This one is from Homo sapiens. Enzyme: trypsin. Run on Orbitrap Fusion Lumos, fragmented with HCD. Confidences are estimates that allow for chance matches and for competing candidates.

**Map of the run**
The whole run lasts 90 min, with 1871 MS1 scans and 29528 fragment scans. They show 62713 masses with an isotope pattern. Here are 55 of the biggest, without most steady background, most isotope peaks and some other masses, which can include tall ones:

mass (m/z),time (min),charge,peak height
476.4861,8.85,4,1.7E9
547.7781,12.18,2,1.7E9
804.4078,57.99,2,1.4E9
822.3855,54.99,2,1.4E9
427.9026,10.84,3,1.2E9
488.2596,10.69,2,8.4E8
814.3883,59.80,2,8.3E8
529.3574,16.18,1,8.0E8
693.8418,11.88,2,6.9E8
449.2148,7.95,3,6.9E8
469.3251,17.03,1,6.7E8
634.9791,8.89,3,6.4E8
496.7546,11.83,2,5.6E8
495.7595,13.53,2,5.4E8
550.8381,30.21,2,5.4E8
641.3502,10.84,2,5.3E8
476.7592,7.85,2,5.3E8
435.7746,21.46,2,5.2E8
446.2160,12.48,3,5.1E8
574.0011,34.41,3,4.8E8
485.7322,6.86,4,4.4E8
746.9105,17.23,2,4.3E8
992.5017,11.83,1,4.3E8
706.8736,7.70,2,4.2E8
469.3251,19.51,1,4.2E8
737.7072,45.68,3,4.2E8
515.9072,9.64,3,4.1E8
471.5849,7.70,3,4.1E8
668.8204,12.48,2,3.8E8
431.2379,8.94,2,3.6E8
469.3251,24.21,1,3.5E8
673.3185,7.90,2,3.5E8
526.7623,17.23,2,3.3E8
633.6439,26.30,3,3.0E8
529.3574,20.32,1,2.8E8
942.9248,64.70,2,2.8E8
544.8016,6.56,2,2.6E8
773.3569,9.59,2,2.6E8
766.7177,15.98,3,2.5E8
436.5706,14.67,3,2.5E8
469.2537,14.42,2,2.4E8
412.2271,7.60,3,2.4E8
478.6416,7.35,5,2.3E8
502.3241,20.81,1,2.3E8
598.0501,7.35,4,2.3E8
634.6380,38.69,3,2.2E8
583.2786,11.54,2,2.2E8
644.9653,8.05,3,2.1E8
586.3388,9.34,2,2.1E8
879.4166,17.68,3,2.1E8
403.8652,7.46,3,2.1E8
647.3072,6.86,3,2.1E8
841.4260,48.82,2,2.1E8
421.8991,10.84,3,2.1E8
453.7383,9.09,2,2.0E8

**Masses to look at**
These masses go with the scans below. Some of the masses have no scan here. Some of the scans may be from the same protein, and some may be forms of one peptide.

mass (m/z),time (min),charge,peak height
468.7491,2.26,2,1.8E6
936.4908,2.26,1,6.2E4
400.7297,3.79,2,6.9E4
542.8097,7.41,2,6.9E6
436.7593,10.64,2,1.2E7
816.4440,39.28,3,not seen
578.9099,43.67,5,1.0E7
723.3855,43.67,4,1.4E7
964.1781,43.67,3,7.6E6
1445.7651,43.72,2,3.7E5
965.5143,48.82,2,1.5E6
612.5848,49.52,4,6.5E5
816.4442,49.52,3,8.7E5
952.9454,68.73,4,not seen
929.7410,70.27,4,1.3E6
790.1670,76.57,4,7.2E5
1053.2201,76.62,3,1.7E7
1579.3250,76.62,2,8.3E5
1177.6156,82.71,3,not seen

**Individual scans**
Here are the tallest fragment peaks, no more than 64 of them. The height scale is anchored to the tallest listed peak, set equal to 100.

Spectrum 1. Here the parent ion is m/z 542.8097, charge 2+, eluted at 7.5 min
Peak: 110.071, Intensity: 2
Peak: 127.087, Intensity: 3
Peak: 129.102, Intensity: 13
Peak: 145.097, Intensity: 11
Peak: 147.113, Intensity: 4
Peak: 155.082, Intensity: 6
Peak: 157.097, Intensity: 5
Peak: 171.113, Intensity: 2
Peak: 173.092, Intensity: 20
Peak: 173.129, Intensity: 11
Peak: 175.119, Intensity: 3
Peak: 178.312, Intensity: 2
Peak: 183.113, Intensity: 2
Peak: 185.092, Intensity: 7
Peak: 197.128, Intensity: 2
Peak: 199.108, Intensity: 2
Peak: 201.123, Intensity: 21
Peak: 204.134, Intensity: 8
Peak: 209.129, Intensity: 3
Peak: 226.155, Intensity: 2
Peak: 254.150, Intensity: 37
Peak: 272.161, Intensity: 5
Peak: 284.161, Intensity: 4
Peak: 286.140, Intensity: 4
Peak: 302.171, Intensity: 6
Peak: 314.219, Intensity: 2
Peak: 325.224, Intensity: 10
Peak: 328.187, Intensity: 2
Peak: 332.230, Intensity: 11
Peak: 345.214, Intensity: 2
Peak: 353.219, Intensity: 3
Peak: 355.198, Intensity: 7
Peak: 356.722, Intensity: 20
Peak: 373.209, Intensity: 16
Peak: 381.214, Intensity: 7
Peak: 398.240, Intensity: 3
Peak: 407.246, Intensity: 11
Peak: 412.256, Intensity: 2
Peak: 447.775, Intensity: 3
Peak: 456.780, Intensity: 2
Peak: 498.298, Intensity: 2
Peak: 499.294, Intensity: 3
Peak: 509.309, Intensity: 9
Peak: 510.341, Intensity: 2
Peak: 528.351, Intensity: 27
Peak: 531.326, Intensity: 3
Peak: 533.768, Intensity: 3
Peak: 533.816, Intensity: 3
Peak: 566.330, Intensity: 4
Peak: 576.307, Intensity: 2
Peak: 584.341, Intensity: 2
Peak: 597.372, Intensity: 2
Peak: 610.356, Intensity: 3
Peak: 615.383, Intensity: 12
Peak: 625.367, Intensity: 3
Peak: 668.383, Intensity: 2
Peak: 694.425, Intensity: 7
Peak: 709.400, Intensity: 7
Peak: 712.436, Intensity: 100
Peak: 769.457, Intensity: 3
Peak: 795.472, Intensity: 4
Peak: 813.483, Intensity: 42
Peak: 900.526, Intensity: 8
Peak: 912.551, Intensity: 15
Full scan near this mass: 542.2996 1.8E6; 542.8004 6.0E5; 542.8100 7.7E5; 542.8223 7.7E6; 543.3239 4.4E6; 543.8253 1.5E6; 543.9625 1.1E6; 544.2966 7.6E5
Putative peptide: SPPVRGSLSGK
Confidence: very likely
Ions assigned: y1-H2O = 129.10, y1 = 147.11, a2 = 157.10, b2 = 185.09, y2 = 204.13, a3 = 254.15, a4 = 353.22, b4 = 381.21, y10^2 = 499.29, y9 = 900.53
Further peaks fit a co-eluting peptide: ATVTPSPVKGK, 2+, precursor 542.82. Ions: b2 = 173.09, b3 = 272.16, y3 = 332.23, b4 = 373.21, y5 = 528.35, y6 = 615.38, y7 = 712.44, y8 = 813.48, y9 = 912.55

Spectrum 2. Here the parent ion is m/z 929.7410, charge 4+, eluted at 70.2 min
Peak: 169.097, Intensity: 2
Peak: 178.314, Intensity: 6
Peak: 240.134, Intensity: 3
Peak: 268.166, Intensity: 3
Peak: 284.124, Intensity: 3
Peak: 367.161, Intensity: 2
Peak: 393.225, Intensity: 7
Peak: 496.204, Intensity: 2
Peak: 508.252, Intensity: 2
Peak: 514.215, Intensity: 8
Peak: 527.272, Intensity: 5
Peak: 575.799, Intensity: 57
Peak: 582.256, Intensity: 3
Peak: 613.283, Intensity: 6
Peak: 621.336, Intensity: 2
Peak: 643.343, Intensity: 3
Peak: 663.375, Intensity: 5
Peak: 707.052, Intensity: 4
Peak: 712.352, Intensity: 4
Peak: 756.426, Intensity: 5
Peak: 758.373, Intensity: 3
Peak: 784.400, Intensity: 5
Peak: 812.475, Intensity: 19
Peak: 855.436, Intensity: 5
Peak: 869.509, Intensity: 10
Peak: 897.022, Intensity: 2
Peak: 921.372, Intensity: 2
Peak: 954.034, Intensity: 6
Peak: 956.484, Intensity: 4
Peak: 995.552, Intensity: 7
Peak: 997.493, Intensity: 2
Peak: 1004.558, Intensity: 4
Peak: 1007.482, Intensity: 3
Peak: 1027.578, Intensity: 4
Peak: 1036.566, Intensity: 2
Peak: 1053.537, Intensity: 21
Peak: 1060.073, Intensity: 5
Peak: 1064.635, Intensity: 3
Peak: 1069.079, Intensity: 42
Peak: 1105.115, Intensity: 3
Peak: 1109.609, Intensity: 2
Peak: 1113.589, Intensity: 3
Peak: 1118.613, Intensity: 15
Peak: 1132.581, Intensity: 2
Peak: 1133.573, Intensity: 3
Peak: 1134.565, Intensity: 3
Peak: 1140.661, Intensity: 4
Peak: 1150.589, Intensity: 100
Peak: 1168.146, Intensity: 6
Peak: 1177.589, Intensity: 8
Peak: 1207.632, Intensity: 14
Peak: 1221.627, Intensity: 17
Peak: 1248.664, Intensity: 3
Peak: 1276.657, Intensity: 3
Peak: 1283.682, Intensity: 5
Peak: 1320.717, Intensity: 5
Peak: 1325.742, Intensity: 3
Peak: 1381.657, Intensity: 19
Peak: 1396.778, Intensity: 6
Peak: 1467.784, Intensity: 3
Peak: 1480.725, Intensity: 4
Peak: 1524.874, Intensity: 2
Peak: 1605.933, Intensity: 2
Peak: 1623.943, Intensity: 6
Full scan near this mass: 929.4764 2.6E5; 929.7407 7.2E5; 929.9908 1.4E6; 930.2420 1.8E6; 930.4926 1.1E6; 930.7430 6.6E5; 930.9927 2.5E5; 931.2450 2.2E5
Putative peptide: KQSLGELIGTLNAAKVPADTEVVC[+57.0215]APPTAYIDFAR
Confidence: near certain
Ions assigned: internal PA = 169.10, b2-NH3 = 240.13, internal VPA = 268.17, internal PAD = 284.12, y3 = 393.23, y4 = 508.25, internal PADTE = 514.22, y9^2 = 527.27, y10^2 = 575.80, internal PADTEV = 613.28, y5 = 621.34, b6 = 643.34, b13^2 = 663.38, b7 = 756.43, y6 = 784.40, b16^2 = 812.48, y7 = 855.44, b8 = 869.51, b19^2 = 954.03, y8 = 956.48, b20-H2O^2 = 995.55, b20^2 = 1004.56, b10 = 1027.58, y9 = 1053.54, b21-H2O^2 = 1060.07, b21^2 = 1069.08, b22-H2O^2 = 1109.61, b22^2 = 1118.61, y10-H2O = 1132.58, y10-NH3 = 1133.57, b11 = 1140.66, y10 = 1150.59, b23^2 = 1168.15, y11 = 1221.63, b25^2 = 1283.68, b13 = 1325.74, y12 = 1381.66, b14 = 1396.78, y13 = 1480.73, b15 = 1524.87, b16-H2O = 1605.93, b16 = 1623.94

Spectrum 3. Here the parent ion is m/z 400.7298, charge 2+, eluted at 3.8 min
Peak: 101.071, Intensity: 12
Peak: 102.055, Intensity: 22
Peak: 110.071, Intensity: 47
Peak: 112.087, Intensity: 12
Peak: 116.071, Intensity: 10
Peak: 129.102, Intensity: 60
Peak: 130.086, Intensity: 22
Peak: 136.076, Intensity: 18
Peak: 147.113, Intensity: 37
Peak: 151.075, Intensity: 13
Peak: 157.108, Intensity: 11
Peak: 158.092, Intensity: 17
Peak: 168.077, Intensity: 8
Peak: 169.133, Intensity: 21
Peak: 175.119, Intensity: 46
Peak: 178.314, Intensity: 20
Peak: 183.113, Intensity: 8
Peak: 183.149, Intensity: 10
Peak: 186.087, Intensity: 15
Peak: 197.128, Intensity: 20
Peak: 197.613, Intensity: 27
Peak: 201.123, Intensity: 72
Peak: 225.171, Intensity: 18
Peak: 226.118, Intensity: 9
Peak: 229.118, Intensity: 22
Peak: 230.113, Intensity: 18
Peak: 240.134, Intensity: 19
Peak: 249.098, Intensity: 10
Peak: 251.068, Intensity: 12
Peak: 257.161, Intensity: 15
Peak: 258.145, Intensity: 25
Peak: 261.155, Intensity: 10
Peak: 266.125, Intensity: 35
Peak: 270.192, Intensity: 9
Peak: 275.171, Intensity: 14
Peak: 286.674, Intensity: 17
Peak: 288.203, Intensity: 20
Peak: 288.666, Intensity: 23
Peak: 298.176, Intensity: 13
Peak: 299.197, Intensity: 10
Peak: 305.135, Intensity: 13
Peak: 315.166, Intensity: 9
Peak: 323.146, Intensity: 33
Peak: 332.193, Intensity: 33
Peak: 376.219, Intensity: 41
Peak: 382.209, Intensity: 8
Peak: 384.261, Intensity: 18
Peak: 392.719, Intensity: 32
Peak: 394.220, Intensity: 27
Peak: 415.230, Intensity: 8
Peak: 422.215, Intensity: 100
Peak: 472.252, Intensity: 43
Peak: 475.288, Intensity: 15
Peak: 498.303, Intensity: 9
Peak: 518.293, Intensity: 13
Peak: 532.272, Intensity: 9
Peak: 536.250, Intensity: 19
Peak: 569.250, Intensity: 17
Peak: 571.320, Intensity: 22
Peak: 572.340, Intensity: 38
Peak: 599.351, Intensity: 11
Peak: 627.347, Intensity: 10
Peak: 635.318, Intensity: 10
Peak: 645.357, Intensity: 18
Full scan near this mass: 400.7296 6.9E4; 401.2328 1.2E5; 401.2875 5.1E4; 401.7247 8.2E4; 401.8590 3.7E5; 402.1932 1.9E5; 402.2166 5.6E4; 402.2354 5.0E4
Putative peptide: VEPVTQK
Confidence: near certain
Ions assigned: imm(Q) = 101.07, imm(E) = 102.06, y1-H2O = 129.10, y1-NH3 = 130.09, y1 = 147.11, a2 = 201.12, b2 = 229.12, y2-H2O = 257.16, y2-NH3 = 258.15, y2 = 275.17, y5^2 = 286.67, a3 = 298.18, y3 = 376.22, y4 = 475.29, y5 = 572.34

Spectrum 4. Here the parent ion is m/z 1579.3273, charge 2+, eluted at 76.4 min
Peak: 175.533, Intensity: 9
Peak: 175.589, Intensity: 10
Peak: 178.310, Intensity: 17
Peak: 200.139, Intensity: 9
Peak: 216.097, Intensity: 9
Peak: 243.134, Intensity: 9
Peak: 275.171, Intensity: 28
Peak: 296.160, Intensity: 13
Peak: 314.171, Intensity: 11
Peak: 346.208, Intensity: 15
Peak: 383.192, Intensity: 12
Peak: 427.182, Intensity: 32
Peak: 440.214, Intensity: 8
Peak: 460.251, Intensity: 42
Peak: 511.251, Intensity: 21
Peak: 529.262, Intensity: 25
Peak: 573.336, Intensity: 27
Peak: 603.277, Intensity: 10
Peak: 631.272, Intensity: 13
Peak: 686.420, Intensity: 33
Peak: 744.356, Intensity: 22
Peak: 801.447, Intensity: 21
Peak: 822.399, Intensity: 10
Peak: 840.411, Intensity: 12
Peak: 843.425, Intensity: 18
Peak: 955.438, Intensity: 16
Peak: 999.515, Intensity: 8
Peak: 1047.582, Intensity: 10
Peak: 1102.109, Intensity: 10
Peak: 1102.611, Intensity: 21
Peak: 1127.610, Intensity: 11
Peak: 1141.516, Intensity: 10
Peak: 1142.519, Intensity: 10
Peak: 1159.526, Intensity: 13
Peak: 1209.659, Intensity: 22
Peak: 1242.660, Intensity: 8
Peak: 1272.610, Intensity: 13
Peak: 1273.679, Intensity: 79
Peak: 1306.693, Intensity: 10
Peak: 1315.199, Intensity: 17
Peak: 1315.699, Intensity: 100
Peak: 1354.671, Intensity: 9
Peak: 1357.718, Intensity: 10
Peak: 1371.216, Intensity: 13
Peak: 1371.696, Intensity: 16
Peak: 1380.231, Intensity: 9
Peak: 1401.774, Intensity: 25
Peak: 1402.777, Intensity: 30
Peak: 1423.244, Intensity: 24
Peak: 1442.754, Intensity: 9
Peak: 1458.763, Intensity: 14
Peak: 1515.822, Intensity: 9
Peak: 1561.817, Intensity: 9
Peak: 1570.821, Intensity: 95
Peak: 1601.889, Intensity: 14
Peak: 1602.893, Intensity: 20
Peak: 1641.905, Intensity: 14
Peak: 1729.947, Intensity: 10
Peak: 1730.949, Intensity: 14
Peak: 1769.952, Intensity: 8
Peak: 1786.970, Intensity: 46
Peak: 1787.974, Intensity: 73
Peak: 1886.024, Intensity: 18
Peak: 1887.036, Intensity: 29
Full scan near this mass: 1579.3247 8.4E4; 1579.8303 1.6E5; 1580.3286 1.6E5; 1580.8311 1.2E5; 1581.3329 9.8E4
Putative peptide: ELASQPDVDGFLVGGASLKPEFVDIINAKQ
Confidence: near certain
Ions assigned: internal AK = 200.14, internal SQ = 216.10, b2 = 243.13, y2 = 275.17, b3-H2O = 296.16, b3 = 314.17, y3 = 346.21, b4-H2O = 383.19, internal PDVD = 427.18, internal QPDV = 440.21, y4 = 460.25, b5-H2O = 511.25, b5 = 529.26, y5 = 573.34, internal PDVDGF = 631.27, y6 = 686.42, y7 = 801.45, b8-H2O = 822.40, b8 = 840.41, b9 = 955.44, y9 = 1047.58, y21^2 = 1102.11, y21^2 13C = 1102.61, b11-H2O = 1141.52, b11-H2O 13C = 1142.52, b11 = 1159.53, b12 = 1272.61, y11 = 1273.68, y25-NH3^2 = 1306.69, y25^2 = 1315.20, y12 = 1401.77, y12 13C = 1402.78, precursor-NH3^2 = 1570.82, y14 = 1601.89, y14 13C = 1602.89, y16 = 1729.95, y16 13C = 1730.95, y17-NH3 = 1769.95, y17 = 1786.97, y17 13C = 1787.97, y18 = 1886.02, y18 13C = 1887.04

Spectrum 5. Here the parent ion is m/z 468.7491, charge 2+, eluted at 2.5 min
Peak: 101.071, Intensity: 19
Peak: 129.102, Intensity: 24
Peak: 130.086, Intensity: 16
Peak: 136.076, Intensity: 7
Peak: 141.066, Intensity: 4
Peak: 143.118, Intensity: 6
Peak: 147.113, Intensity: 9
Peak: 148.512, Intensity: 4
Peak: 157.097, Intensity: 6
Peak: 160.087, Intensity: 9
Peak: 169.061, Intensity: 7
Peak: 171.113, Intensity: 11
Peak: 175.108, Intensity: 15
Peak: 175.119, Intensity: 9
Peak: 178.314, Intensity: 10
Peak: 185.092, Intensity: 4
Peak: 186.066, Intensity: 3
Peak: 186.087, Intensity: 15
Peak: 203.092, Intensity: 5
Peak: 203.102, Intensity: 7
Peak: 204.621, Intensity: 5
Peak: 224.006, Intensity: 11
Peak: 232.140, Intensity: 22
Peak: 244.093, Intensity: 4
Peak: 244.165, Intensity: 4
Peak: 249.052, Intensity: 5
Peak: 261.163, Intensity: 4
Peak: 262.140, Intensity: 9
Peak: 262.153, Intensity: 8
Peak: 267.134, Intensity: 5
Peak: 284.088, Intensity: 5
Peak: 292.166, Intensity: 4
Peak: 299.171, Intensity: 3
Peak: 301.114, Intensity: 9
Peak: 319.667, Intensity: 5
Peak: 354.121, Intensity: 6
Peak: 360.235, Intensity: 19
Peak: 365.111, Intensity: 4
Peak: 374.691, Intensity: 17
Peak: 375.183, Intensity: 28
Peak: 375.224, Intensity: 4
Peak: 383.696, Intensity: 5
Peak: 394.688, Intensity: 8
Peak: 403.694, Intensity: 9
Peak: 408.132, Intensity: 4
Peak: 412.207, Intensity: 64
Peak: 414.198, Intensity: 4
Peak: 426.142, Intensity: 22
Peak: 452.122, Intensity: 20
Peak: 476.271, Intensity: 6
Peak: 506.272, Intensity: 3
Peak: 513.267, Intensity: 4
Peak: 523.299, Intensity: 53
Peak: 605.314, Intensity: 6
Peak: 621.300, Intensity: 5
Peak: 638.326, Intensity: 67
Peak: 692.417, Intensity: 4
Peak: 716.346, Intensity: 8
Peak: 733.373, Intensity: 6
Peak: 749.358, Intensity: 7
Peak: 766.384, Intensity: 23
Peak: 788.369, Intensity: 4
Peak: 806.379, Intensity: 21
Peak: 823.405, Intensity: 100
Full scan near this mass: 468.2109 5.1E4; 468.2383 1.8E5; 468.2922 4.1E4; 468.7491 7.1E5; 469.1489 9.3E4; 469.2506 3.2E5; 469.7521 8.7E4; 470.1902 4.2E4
Putative peptide: IGQDYKGR
Confidence: near certain
Ions assigned: imm(Q) = 101.07, imm(Y) = 136.08, a2 = 143.12, b2 = 171.11, y1 = 175.12, internal GQ = 186.09, y2 = 232.14, internal QD = 244.09, y4^2 = 262.15, internal YK = 292.17, b3 = 299.17, internal GQD = 301.11, y5^2 = 319.67, y3 = 360.24, y6-H2O^2 = 374.69, y6-NH3^2 = 375.18, y6^2 = 383.70, y7-NH3^2 = 403.69, y7^2 = 412.21, b4 = 414.20, y4-NH3 = 506.27, y4 = 523.30, y5-NH3 = 621.30, y5 = 638.33, y6-NH3 = 749.36, y6 = 766.38, y7-NH3 = 806.38, y7 = 823.41
Further peaks fit a co-eluting peptide: TTQETIDK, 2+, precursor 468.24. Ions: y1 = 147.11, b2 = 203.10, y2 = 262.14, y3 = 375.22, y4 = 476.27, y5 = 605.31, y6 = 733.37

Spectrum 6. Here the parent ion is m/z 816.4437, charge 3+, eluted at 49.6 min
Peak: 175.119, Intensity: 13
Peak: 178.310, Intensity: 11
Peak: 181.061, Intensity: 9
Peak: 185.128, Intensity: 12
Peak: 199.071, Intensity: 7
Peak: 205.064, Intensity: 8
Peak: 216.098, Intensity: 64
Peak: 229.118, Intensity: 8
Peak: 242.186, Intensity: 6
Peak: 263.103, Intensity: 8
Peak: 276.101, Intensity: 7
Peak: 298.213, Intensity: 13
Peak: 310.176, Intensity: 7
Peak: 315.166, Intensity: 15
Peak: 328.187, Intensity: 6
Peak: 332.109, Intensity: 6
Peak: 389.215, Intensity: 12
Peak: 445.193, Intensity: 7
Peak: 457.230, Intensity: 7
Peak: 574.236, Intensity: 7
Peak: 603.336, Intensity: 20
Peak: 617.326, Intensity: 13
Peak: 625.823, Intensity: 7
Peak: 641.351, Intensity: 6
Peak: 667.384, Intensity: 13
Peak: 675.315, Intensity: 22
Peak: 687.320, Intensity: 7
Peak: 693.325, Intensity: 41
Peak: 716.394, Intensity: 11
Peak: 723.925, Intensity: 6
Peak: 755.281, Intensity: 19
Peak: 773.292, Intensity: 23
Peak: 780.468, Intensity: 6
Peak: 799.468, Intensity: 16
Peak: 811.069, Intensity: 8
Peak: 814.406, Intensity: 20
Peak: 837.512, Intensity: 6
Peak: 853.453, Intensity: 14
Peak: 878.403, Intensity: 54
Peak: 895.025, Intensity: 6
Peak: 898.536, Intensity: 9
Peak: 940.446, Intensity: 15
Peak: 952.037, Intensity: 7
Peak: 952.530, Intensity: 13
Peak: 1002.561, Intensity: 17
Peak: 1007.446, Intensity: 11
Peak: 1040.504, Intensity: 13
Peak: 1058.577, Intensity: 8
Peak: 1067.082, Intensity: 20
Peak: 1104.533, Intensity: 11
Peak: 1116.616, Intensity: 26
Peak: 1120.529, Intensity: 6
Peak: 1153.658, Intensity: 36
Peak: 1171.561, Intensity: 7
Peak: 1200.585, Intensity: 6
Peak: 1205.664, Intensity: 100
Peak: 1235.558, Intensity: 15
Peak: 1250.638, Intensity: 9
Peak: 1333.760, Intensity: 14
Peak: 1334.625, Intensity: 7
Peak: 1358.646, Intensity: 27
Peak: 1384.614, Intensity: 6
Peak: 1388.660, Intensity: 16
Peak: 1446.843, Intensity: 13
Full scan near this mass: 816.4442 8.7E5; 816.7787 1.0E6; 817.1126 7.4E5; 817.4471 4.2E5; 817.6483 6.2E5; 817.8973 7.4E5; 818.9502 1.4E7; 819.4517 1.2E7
Putative peptide: SQVETDDLILKPGVVHVIDVDR
Confidence: near certain
Ions assigned: y1 = 175.12, b2-NH3 = 199.07, b2 = 216.10, internal VE = 229.12, internal LK = 242.19, b3 = 315.17, internal VID = 328.19, internal TDD = 332.11, y3 = 389.22, internal VETD = 445.19, internal DDLI = 457.23, y11^2 = 603.34, y5 = 617.33, y12^2 = 667.38, y6 = 716.39, y13^2 = 723.93, y14^2 = 780.47, y7 = 853.45, y17^2 = 952.04, y8 = 952.53, y18^2 = 1002.56, y19-NH3^2 = 1058.58, y19^2 = 1067.08, y20^2 = 1116.62, y11 = 1205.66, y12 = 1333.76, y13 = 1446.84

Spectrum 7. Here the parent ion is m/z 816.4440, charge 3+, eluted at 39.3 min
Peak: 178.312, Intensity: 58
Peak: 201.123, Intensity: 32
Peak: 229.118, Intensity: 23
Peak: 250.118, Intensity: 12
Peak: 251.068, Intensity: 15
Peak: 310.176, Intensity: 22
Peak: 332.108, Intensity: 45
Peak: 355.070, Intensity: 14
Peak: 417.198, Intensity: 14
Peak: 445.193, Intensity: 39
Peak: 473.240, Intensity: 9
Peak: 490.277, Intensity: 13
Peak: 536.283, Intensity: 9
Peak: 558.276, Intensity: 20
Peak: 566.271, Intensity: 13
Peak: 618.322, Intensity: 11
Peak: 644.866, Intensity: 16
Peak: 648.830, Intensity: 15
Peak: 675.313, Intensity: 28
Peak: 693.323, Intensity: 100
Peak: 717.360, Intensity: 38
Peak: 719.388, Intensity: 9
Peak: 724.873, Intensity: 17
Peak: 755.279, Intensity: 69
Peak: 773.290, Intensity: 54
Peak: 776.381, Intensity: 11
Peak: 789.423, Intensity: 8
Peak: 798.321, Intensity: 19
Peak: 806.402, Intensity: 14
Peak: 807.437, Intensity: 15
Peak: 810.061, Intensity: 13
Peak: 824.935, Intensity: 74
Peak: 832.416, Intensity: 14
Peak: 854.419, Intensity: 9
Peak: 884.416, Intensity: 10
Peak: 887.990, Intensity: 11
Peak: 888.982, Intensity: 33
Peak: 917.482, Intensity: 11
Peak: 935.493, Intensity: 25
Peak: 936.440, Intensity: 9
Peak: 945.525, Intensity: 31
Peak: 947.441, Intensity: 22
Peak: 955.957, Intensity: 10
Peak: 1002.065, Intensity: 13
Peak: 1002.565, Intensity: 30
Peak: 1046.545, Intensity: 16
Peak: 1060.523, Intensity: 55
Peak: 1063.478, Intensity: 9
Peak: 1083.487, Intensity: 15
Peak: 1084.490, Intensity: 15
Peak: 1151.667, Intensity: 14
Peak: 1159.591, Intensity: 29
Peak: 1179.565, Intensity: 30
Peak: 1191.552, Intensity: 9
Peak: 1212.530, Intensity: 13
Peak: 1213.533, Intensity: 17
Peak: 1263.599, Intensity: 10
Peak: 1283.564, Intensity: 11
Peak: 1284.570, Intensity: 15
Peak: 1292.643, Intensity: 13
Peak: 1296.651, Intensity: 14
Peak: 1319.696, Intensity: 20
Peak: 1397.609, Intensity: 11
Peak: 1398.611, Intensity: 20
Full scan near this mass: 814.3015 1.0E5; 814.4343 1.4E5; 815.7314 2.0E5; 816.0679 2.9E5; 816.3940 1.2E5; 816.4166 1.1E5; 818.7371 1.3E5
Putative peptide: TDDLILKPGVVHVIDVDRGEEK
Confidence: near certain
Ions assigned: b3 = 332.11, a4 = 417.20, b4 = 445.19, internal PGVVH = 490.28, b5 = 558.28, y5 = 618.32, b12^2 = 644.87, y11^2 = 648.83, y15^2 = 824.94, y7 = 832.42, y16^2 = 888.98, y17^2 = 945.53, y8 = 947.44, y18^2 = 1002.07, y18^2 13C = 1002.57, y9 = 1060.52, b11 = 1151.67, y10 = 1159.59, y11 = 1296.65

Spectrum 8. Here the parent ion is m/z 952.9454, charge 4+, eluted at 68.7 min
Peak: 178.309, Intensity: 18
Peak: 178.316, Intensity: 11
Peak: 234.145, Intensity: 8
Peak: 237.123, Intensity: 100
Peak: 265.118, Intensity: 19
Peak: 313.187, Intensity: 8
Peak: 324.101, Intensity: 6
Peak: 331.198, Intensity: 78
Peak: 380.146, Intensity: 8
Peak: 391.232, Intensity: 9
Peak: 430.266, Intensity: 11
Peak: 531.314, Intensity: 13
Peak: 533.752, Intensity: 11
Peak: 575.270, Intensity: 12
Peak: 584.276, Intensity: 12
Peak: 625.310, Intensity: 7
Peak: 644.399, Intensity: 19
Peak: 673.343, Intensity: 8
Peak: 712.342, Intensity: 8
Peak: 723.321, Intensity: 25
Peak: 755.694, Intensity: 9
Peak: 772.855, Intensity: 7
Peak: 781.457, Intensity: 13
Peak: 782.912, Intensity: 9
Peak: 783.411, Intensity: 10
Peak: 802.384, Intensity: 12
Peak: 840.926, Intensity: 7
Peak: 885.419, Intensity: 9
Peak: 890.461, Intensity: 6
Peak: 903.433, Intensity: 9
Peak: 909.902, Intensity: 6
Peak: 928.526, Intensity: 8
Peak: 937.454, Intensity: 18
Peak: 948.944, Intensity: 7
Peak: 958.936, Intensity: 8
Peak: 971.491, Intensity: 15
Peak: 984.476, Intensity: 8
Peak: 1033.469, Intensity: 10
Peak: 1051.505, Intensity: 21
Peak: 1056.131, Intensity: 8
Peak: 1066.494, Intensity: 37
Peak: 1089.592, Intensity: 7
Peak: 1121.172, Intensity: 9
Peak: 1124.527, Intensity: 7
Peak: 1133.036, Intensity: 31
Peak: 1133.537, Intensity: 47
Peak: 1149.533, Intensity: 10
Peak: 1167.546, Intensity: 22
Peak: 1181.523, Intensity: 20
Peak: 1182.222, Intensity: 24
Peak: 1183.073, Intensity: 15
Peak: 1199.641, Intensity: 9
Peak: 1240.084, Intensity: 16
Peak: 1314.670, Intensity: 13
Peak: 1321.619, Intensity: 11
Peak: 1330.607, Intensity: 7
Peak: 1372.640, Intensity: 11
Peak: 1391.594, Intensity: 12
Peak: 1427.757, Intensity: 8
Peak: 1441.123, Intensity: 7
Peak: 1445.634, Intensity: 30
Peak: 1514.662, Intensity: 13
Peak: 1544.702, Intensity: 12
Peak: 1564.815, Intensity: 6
Putative peptide: TYGFRSPQETYDVYC[+57.0215]YVDHLDGDVFHLTVPSK
Confidence: near certain
Ions assigned: y2 = 234.15, a2 = 237.12, b2 = 265.12, y3-H2O = 313.19, internal YC[+57.0215] = 324.10, y3 = 331.20, internal TYD = 380.15, y7^2 = 391.23, y4 = 430.27, y5 = 531.31, b9^2 = 533.75, b10-H2O^2 = 575.27, b10^2 = 584.28, b5 = 625.31, y6 = 644.40, b6 = 712.34, b12^2 = 723.32, y19^3 = 755.69, b13^2 = 772.86, y7 = 781.46, y14^2 = 782.91, y14^2 13C = 783.41, y8 = 928.53, b8 = 937.45, y17^2 = 971.49, y18^2 = 1051.51, b9 = 1066.49, y19-NH3^2 = 1124.53, y19^2 = 1133.04, y19^2 13C = 1133.54, b10-H2O = 1149.53, b10 = 1167.55, y30^3 = 1182.22, y11 = 1199.64, y21^2 = 1240.08, y12 = 1314.67, y22^2 = 1321.62, b11 = 1330.61, b23^2 = 1391.59, y13 = 1427.76, b24^2 = 1441.12, b12 = 1445.63, b25^2 = 1514.66, b13 = 1544.70, y14 = 1564.82

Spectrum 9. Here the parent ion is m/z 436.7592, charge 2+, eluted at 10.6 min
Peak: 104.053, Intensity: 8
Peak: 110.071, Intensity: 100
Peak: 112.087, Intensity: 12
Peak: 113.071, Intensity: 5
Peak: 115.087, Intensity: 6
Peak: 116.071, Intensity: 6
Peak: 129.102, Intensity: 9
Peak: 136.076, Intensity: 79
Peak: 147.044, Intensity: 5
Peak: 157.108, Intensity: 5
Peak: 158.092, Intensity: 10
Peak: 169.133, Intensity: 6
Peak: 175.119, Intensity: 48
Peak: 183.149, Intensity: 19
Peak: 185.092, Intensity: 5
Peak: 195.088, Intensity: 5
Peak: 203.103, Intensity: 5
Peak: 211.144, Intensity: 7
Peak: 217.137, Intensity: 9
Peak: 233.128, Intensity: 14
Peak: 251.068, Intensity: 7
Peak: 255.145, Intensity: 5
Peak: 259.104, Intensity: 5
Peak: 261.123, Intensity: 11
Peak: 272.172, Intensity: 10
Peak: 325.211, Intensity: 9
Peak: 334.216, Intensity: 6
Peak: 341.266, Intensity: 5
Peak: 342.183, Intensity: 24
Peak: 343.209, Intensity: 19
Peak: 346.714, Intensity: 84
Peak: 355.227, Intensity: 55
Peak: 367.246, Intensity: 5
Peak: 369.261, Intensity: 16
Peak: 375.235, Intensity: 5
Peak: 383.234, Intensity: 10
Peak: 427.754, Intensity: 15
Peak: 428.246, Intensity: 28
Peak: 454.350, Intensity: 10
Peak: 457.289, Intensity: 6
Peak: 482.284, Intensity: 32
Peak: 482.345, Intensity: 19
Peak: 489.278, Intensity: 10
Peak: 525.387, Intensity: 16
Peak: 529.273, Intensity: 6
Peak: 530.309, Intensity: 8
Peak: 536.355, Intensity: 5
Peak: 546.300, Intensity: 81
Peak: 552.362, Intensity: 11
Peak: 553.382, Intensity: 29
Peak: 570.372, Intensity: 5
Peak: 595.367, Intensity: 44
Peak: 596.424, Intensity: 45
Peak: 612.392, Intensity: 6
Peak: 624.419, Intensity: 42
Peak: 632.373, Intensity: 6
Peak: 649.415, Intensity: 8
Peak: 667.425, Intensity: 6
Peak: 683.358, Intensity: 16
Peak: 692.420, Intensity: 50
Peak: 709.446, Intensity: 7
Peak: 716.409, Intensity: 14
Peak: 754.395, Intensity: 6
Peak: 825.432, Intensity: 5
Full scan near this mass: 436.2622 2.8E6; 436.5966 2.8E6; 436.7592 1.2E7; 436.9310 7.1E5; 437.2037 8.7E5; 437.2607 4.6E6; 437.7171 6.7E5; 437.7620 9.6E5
Putative peptide: YPIRAPR
Confidence: near certain
Ions assigned: imm(R-NH3) = 112.09, imm(Y) = 136.08, y1-H2O = 157.11, y1-NH3 = 158.09, y1 = 175.12, internal PI-CO = 183.15, internal PI = 211.14, a2 = 233.13, y2-NH3 = 255.15, b2 = 261.12, y2 = 272.17, y3 = 343.21, y6-NH3^2 = 346.71, y6^2 = 355.23, internal PIR = 367.25, precursor-H2O^2 = 427.75, precursor-NH3^2 = 428.25, y4-NH3 = 482.28, b4 = 530.31, y5-NH3 = 595.37, y5 = 612.39, y6-NH3 = 692.42, y6 = 709.45

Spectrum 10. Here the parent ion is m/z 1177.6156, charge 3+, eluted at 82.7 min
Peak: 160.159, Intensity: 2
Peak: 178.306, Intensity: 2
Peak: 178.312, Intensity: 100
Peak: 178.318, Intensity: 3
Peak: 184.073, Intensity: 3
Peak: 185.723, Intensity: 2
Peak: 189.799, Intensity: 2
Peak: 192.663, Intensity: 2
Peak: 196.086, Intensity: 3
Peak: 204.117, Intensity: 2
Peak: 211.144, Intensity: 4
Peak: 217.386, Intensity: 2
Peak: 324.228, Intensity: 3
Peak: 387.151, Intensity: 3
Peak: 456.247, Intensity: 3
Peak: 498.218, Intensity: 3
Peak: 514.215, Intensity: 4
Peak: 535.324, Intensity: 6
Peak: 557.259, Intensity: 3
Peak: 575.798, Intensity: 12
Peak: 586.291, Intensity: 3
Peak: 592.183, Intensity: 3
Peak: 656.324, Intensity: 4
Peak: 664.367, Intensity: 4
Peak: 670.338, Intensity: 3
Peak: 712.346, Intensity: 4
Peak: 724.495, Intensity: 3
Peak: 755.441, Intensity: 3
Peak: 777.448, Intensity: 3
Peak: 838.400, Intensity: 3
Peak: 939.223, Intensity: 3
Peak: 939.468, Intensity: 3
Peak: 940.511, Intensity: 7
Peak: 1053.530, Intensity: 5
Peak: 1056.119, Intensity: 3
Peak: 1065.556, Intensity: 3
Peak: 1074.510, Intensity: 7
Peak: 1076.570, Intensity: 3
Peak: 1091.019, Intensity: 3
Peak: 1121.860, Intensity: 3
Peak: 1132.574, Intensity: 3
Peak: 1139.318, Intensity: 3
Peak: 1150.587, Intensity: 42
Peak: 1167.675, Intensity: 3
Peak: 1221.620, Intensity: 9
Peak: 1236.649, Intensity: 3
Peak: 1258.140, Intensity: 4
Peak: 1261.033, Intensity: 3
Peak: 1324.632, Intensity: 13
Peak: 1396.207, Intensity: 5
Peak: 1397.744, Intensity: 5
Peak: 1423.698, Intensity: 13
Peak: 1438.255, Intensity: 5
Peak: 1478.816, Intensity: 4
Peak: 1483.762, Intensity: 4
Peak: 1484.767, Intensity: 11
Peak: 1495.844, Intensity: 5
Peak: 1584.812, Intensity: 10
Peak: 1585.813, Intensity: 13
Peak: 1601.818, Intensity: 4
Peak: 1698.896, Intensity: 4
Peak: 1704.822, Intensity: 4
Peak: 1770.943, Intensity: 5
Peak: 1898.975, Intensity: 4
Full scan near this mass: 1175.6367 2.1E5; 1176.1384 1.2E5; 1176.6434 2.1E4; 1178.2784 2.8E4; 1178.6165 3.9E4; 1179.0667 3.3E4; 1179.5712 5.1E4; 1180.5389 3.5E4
Relative to scan 2, the neutral mass is about 185.11 Da lighter. Recurring here: scan 2's y9, y10, y10^2 and y11.
Putative peptide: QSLGELIGTLNAAKVPADTEVVCAPPTAYIDFAR
Confidence: toss-up
Ions assigned: b5-NH3 = 498.22, internal PADTE = 514.22, y10^2 = 575.80, y13^2 = 712.35, y7-NH3 = 838.40, b19^2 = 940.51, y9 = 1053.53, y10-H2O = 1132.57, y10 = 1150.59, y11 = 1221.62, y12 = 1324.63, y13 = 1423.70, b15-NH3 = 1478.82, b15 = 1495.84, y31^2 = 1601.82

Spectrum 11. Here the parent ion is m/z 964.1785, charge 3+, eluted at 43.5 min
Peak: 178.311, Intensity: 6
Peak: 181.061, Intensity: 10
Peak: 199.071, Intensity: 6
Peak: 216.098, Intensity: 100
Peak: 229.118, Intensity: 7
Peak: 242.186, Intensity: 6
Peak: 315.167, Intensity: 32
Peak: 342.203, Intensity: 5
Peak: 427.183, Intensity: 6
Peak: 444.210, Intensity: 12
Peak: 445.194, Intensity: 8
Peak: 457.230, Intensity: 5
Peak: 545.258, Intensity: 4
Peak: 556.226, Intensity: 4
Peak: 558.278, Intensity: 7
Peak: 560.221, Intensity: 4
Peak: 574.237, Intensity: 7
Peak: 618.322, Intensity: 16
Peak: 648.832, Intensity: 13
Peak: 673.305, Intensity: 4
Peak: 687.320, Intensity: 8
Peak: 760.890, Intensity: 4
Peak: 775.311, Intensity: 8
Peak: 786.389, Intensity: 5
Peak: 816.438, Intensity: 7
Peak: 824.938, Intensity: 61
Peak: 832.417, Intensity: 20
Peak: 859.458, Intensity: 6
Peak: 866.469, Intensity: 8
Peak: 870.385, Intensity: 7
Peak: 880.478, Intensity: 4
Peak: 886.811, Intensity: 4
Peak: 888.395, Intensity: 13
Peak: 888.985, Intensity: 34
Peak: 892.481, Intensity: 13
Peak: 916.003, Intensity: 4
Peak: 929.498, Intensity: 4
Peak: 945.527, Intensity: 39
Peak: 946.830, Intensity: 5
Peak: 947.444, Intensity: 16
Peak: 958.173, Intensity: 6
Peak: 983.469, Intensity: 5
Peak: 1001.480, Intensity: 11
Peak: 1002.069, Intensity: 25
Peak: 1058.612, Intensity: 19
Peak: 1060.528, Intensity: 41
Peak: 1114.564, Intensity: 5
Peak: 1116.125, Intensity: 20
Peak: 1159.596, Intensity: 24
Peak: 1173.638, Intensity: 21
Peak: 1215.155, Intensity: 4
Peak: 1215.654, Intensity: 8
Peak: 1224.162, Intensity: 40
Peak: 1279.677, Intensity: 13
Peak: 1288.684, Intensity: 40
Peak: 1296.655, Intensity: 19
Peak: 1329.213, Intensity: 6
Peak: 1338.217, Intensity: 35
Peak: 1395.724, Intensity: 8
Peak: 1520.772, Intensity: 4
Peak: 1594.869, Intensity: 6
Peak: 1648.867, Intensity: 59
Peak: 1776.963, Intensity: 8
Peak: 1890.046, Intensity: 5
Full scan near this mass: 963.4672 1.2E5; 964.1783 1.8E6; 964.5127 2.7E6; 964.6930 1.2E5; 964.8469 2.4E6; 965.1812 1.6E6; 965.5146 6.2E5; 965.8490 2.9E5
Relative to scan 7, this peptide measures about 443.20 Da heavier. The peaks in common include that scan's y9, y10, y11, y11^2, y15^2, y16^2, y17^2 and y18^2. Moved by the same mass, divided by the ion's charge: scan 7's b3 to 775.31 (b7 here), b4 to 888.40 (b8 here), b5 to 1001.48 (b9 here), b11 to 1594.87 (b15 here), b12^2 to 866.47 (b16^2 here).
Putative peptide: SQVETDDLILKPGVVHVIDVDRGEEK
Confidence: near certain
Ions assigned: b2-NH3 = 199.07, b2 = 216.10, internal VE = 229.12, internal LK = 242.19, b3 = 315.17, internal DLI = 342.20, b4-NH3 = 427.18, b4 = 444.21, y4-NH3 = 445.19, internal DDLI = 457.23, b5 = 545.26, y5 = 618.32, y11^2 = 648.83, b7 = 775.31, y15^2 = 824.94, y7 = 832.42, y23^3 = 859.46, b16^2 = 866.47, b8-H2O = 870.39, y16-NH3^2 = 880.48, b8 = 888.40, y16^2 = 888.99, y24^3 = 892.48, b17^2 = 916.00, y17^2 = 945.53, y8 = 947.44, precursor-H2O^3 = 958.17, b9-H2O = 983.47, b9 = 1001.48, y18^2 = 1002.07, y19^2 = 1058.61, y9 = 1060.53, b10 = 1114.56, y20^2 = 1116.13, y10 = 1159.60, y21^2 = 1173.64, b22^2 = 1215.16, y22-NH3^2 = 1215.65, y22^2 = 1224.16, y23-H2O^2 = 1279.68, y23^2 = 1288.68, y11 = 1296.66, y24-H2O^2 = 1329.21, y24^2 = 1338.22, y12 = 1395.72, b15 = 1594.87, y15 = 1648.87, y16 = 1776.96, y17 = 1890.05

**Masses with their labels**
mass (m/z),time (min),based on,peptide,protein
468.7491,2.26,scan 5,IGQDYKGR,VCAN
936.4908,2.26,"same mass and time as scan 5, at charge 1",IGQDYKGR,VCAN
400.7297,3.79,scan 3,VEPVTQK,EPB41L2
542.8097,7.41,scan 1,SPPVRGSLSGK,VCAN
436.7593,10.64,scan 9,YPIRAPR,VCAN
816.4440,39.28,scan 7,TDDLILKPGVVHVIDVDRGEEK,AQP4
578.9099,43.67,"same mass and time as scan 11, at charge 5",SQVETDDLILKPGVVHVIDVDRGEEK,AQP4
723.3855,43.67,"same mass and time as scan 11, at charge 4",SQVETDDLILKPGVVHVIDVDRGEEK,AQP4
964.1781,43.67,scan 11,SQVETDDLILKPGVVHVIDVDRGEEK,AQP4
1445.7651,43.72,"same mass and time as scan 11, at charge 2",SQVETDDLILKPGVVHVIDVDRGEEK,AQP4
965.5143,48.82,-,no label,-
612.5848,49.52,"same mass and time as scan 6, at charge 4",SQVETDDLILKPGVVHVIDVDR,AQP4
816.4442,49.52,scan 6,SQVETDDLILKPGVVHVIDVDR,AQP4
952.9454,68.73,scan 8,TYGFRSPQETYDVYC[+57.0215]YVDHLDGDVFHLTVPSK,VCAN
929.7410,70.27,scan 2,KQSLGELIGTLNAAKVPADTEVVC[+57.0215]APPTAYIDFAR,TPI1
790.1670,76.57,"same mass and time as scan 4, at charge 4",ELASQPDVDGFLVGGASLKPEFVDIINAKQ,TPI1
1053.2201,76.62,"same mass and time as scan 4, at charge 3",ELASQPDVDGFLVGGASLKPEFVDIINAKQ,TPI1
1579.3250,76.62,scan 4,ELASQPDVDGFLVGGASLKPEFVDIINAKQ,TPI1
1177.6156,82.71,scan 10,QSLGELIGTLNAAKVPADTEVVCAPPTAYIDFAR (uncertain),"TPI1, if the peptide is right"

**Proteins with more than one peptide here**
- Scans 1, 5, 8 and 9: 4 peptides of Versican core protein (VCAN, P13611). These scans cover residues 29-39, 93-100, 208-214 and 229-260 of its 3396 residues.
- Scans 2 and 4: 2 peptides of Triosephosphate isomerase (TPI1, P60174). These scans cover residues 19-53 and 220-249 of its 249 residues. Scan 10 may belong here too.
- Scans 6, 7 and 11: 3 peptides of Aquaporin-4 (AQP4, P55087). These scans cover residues 285-310 of its 323 residues.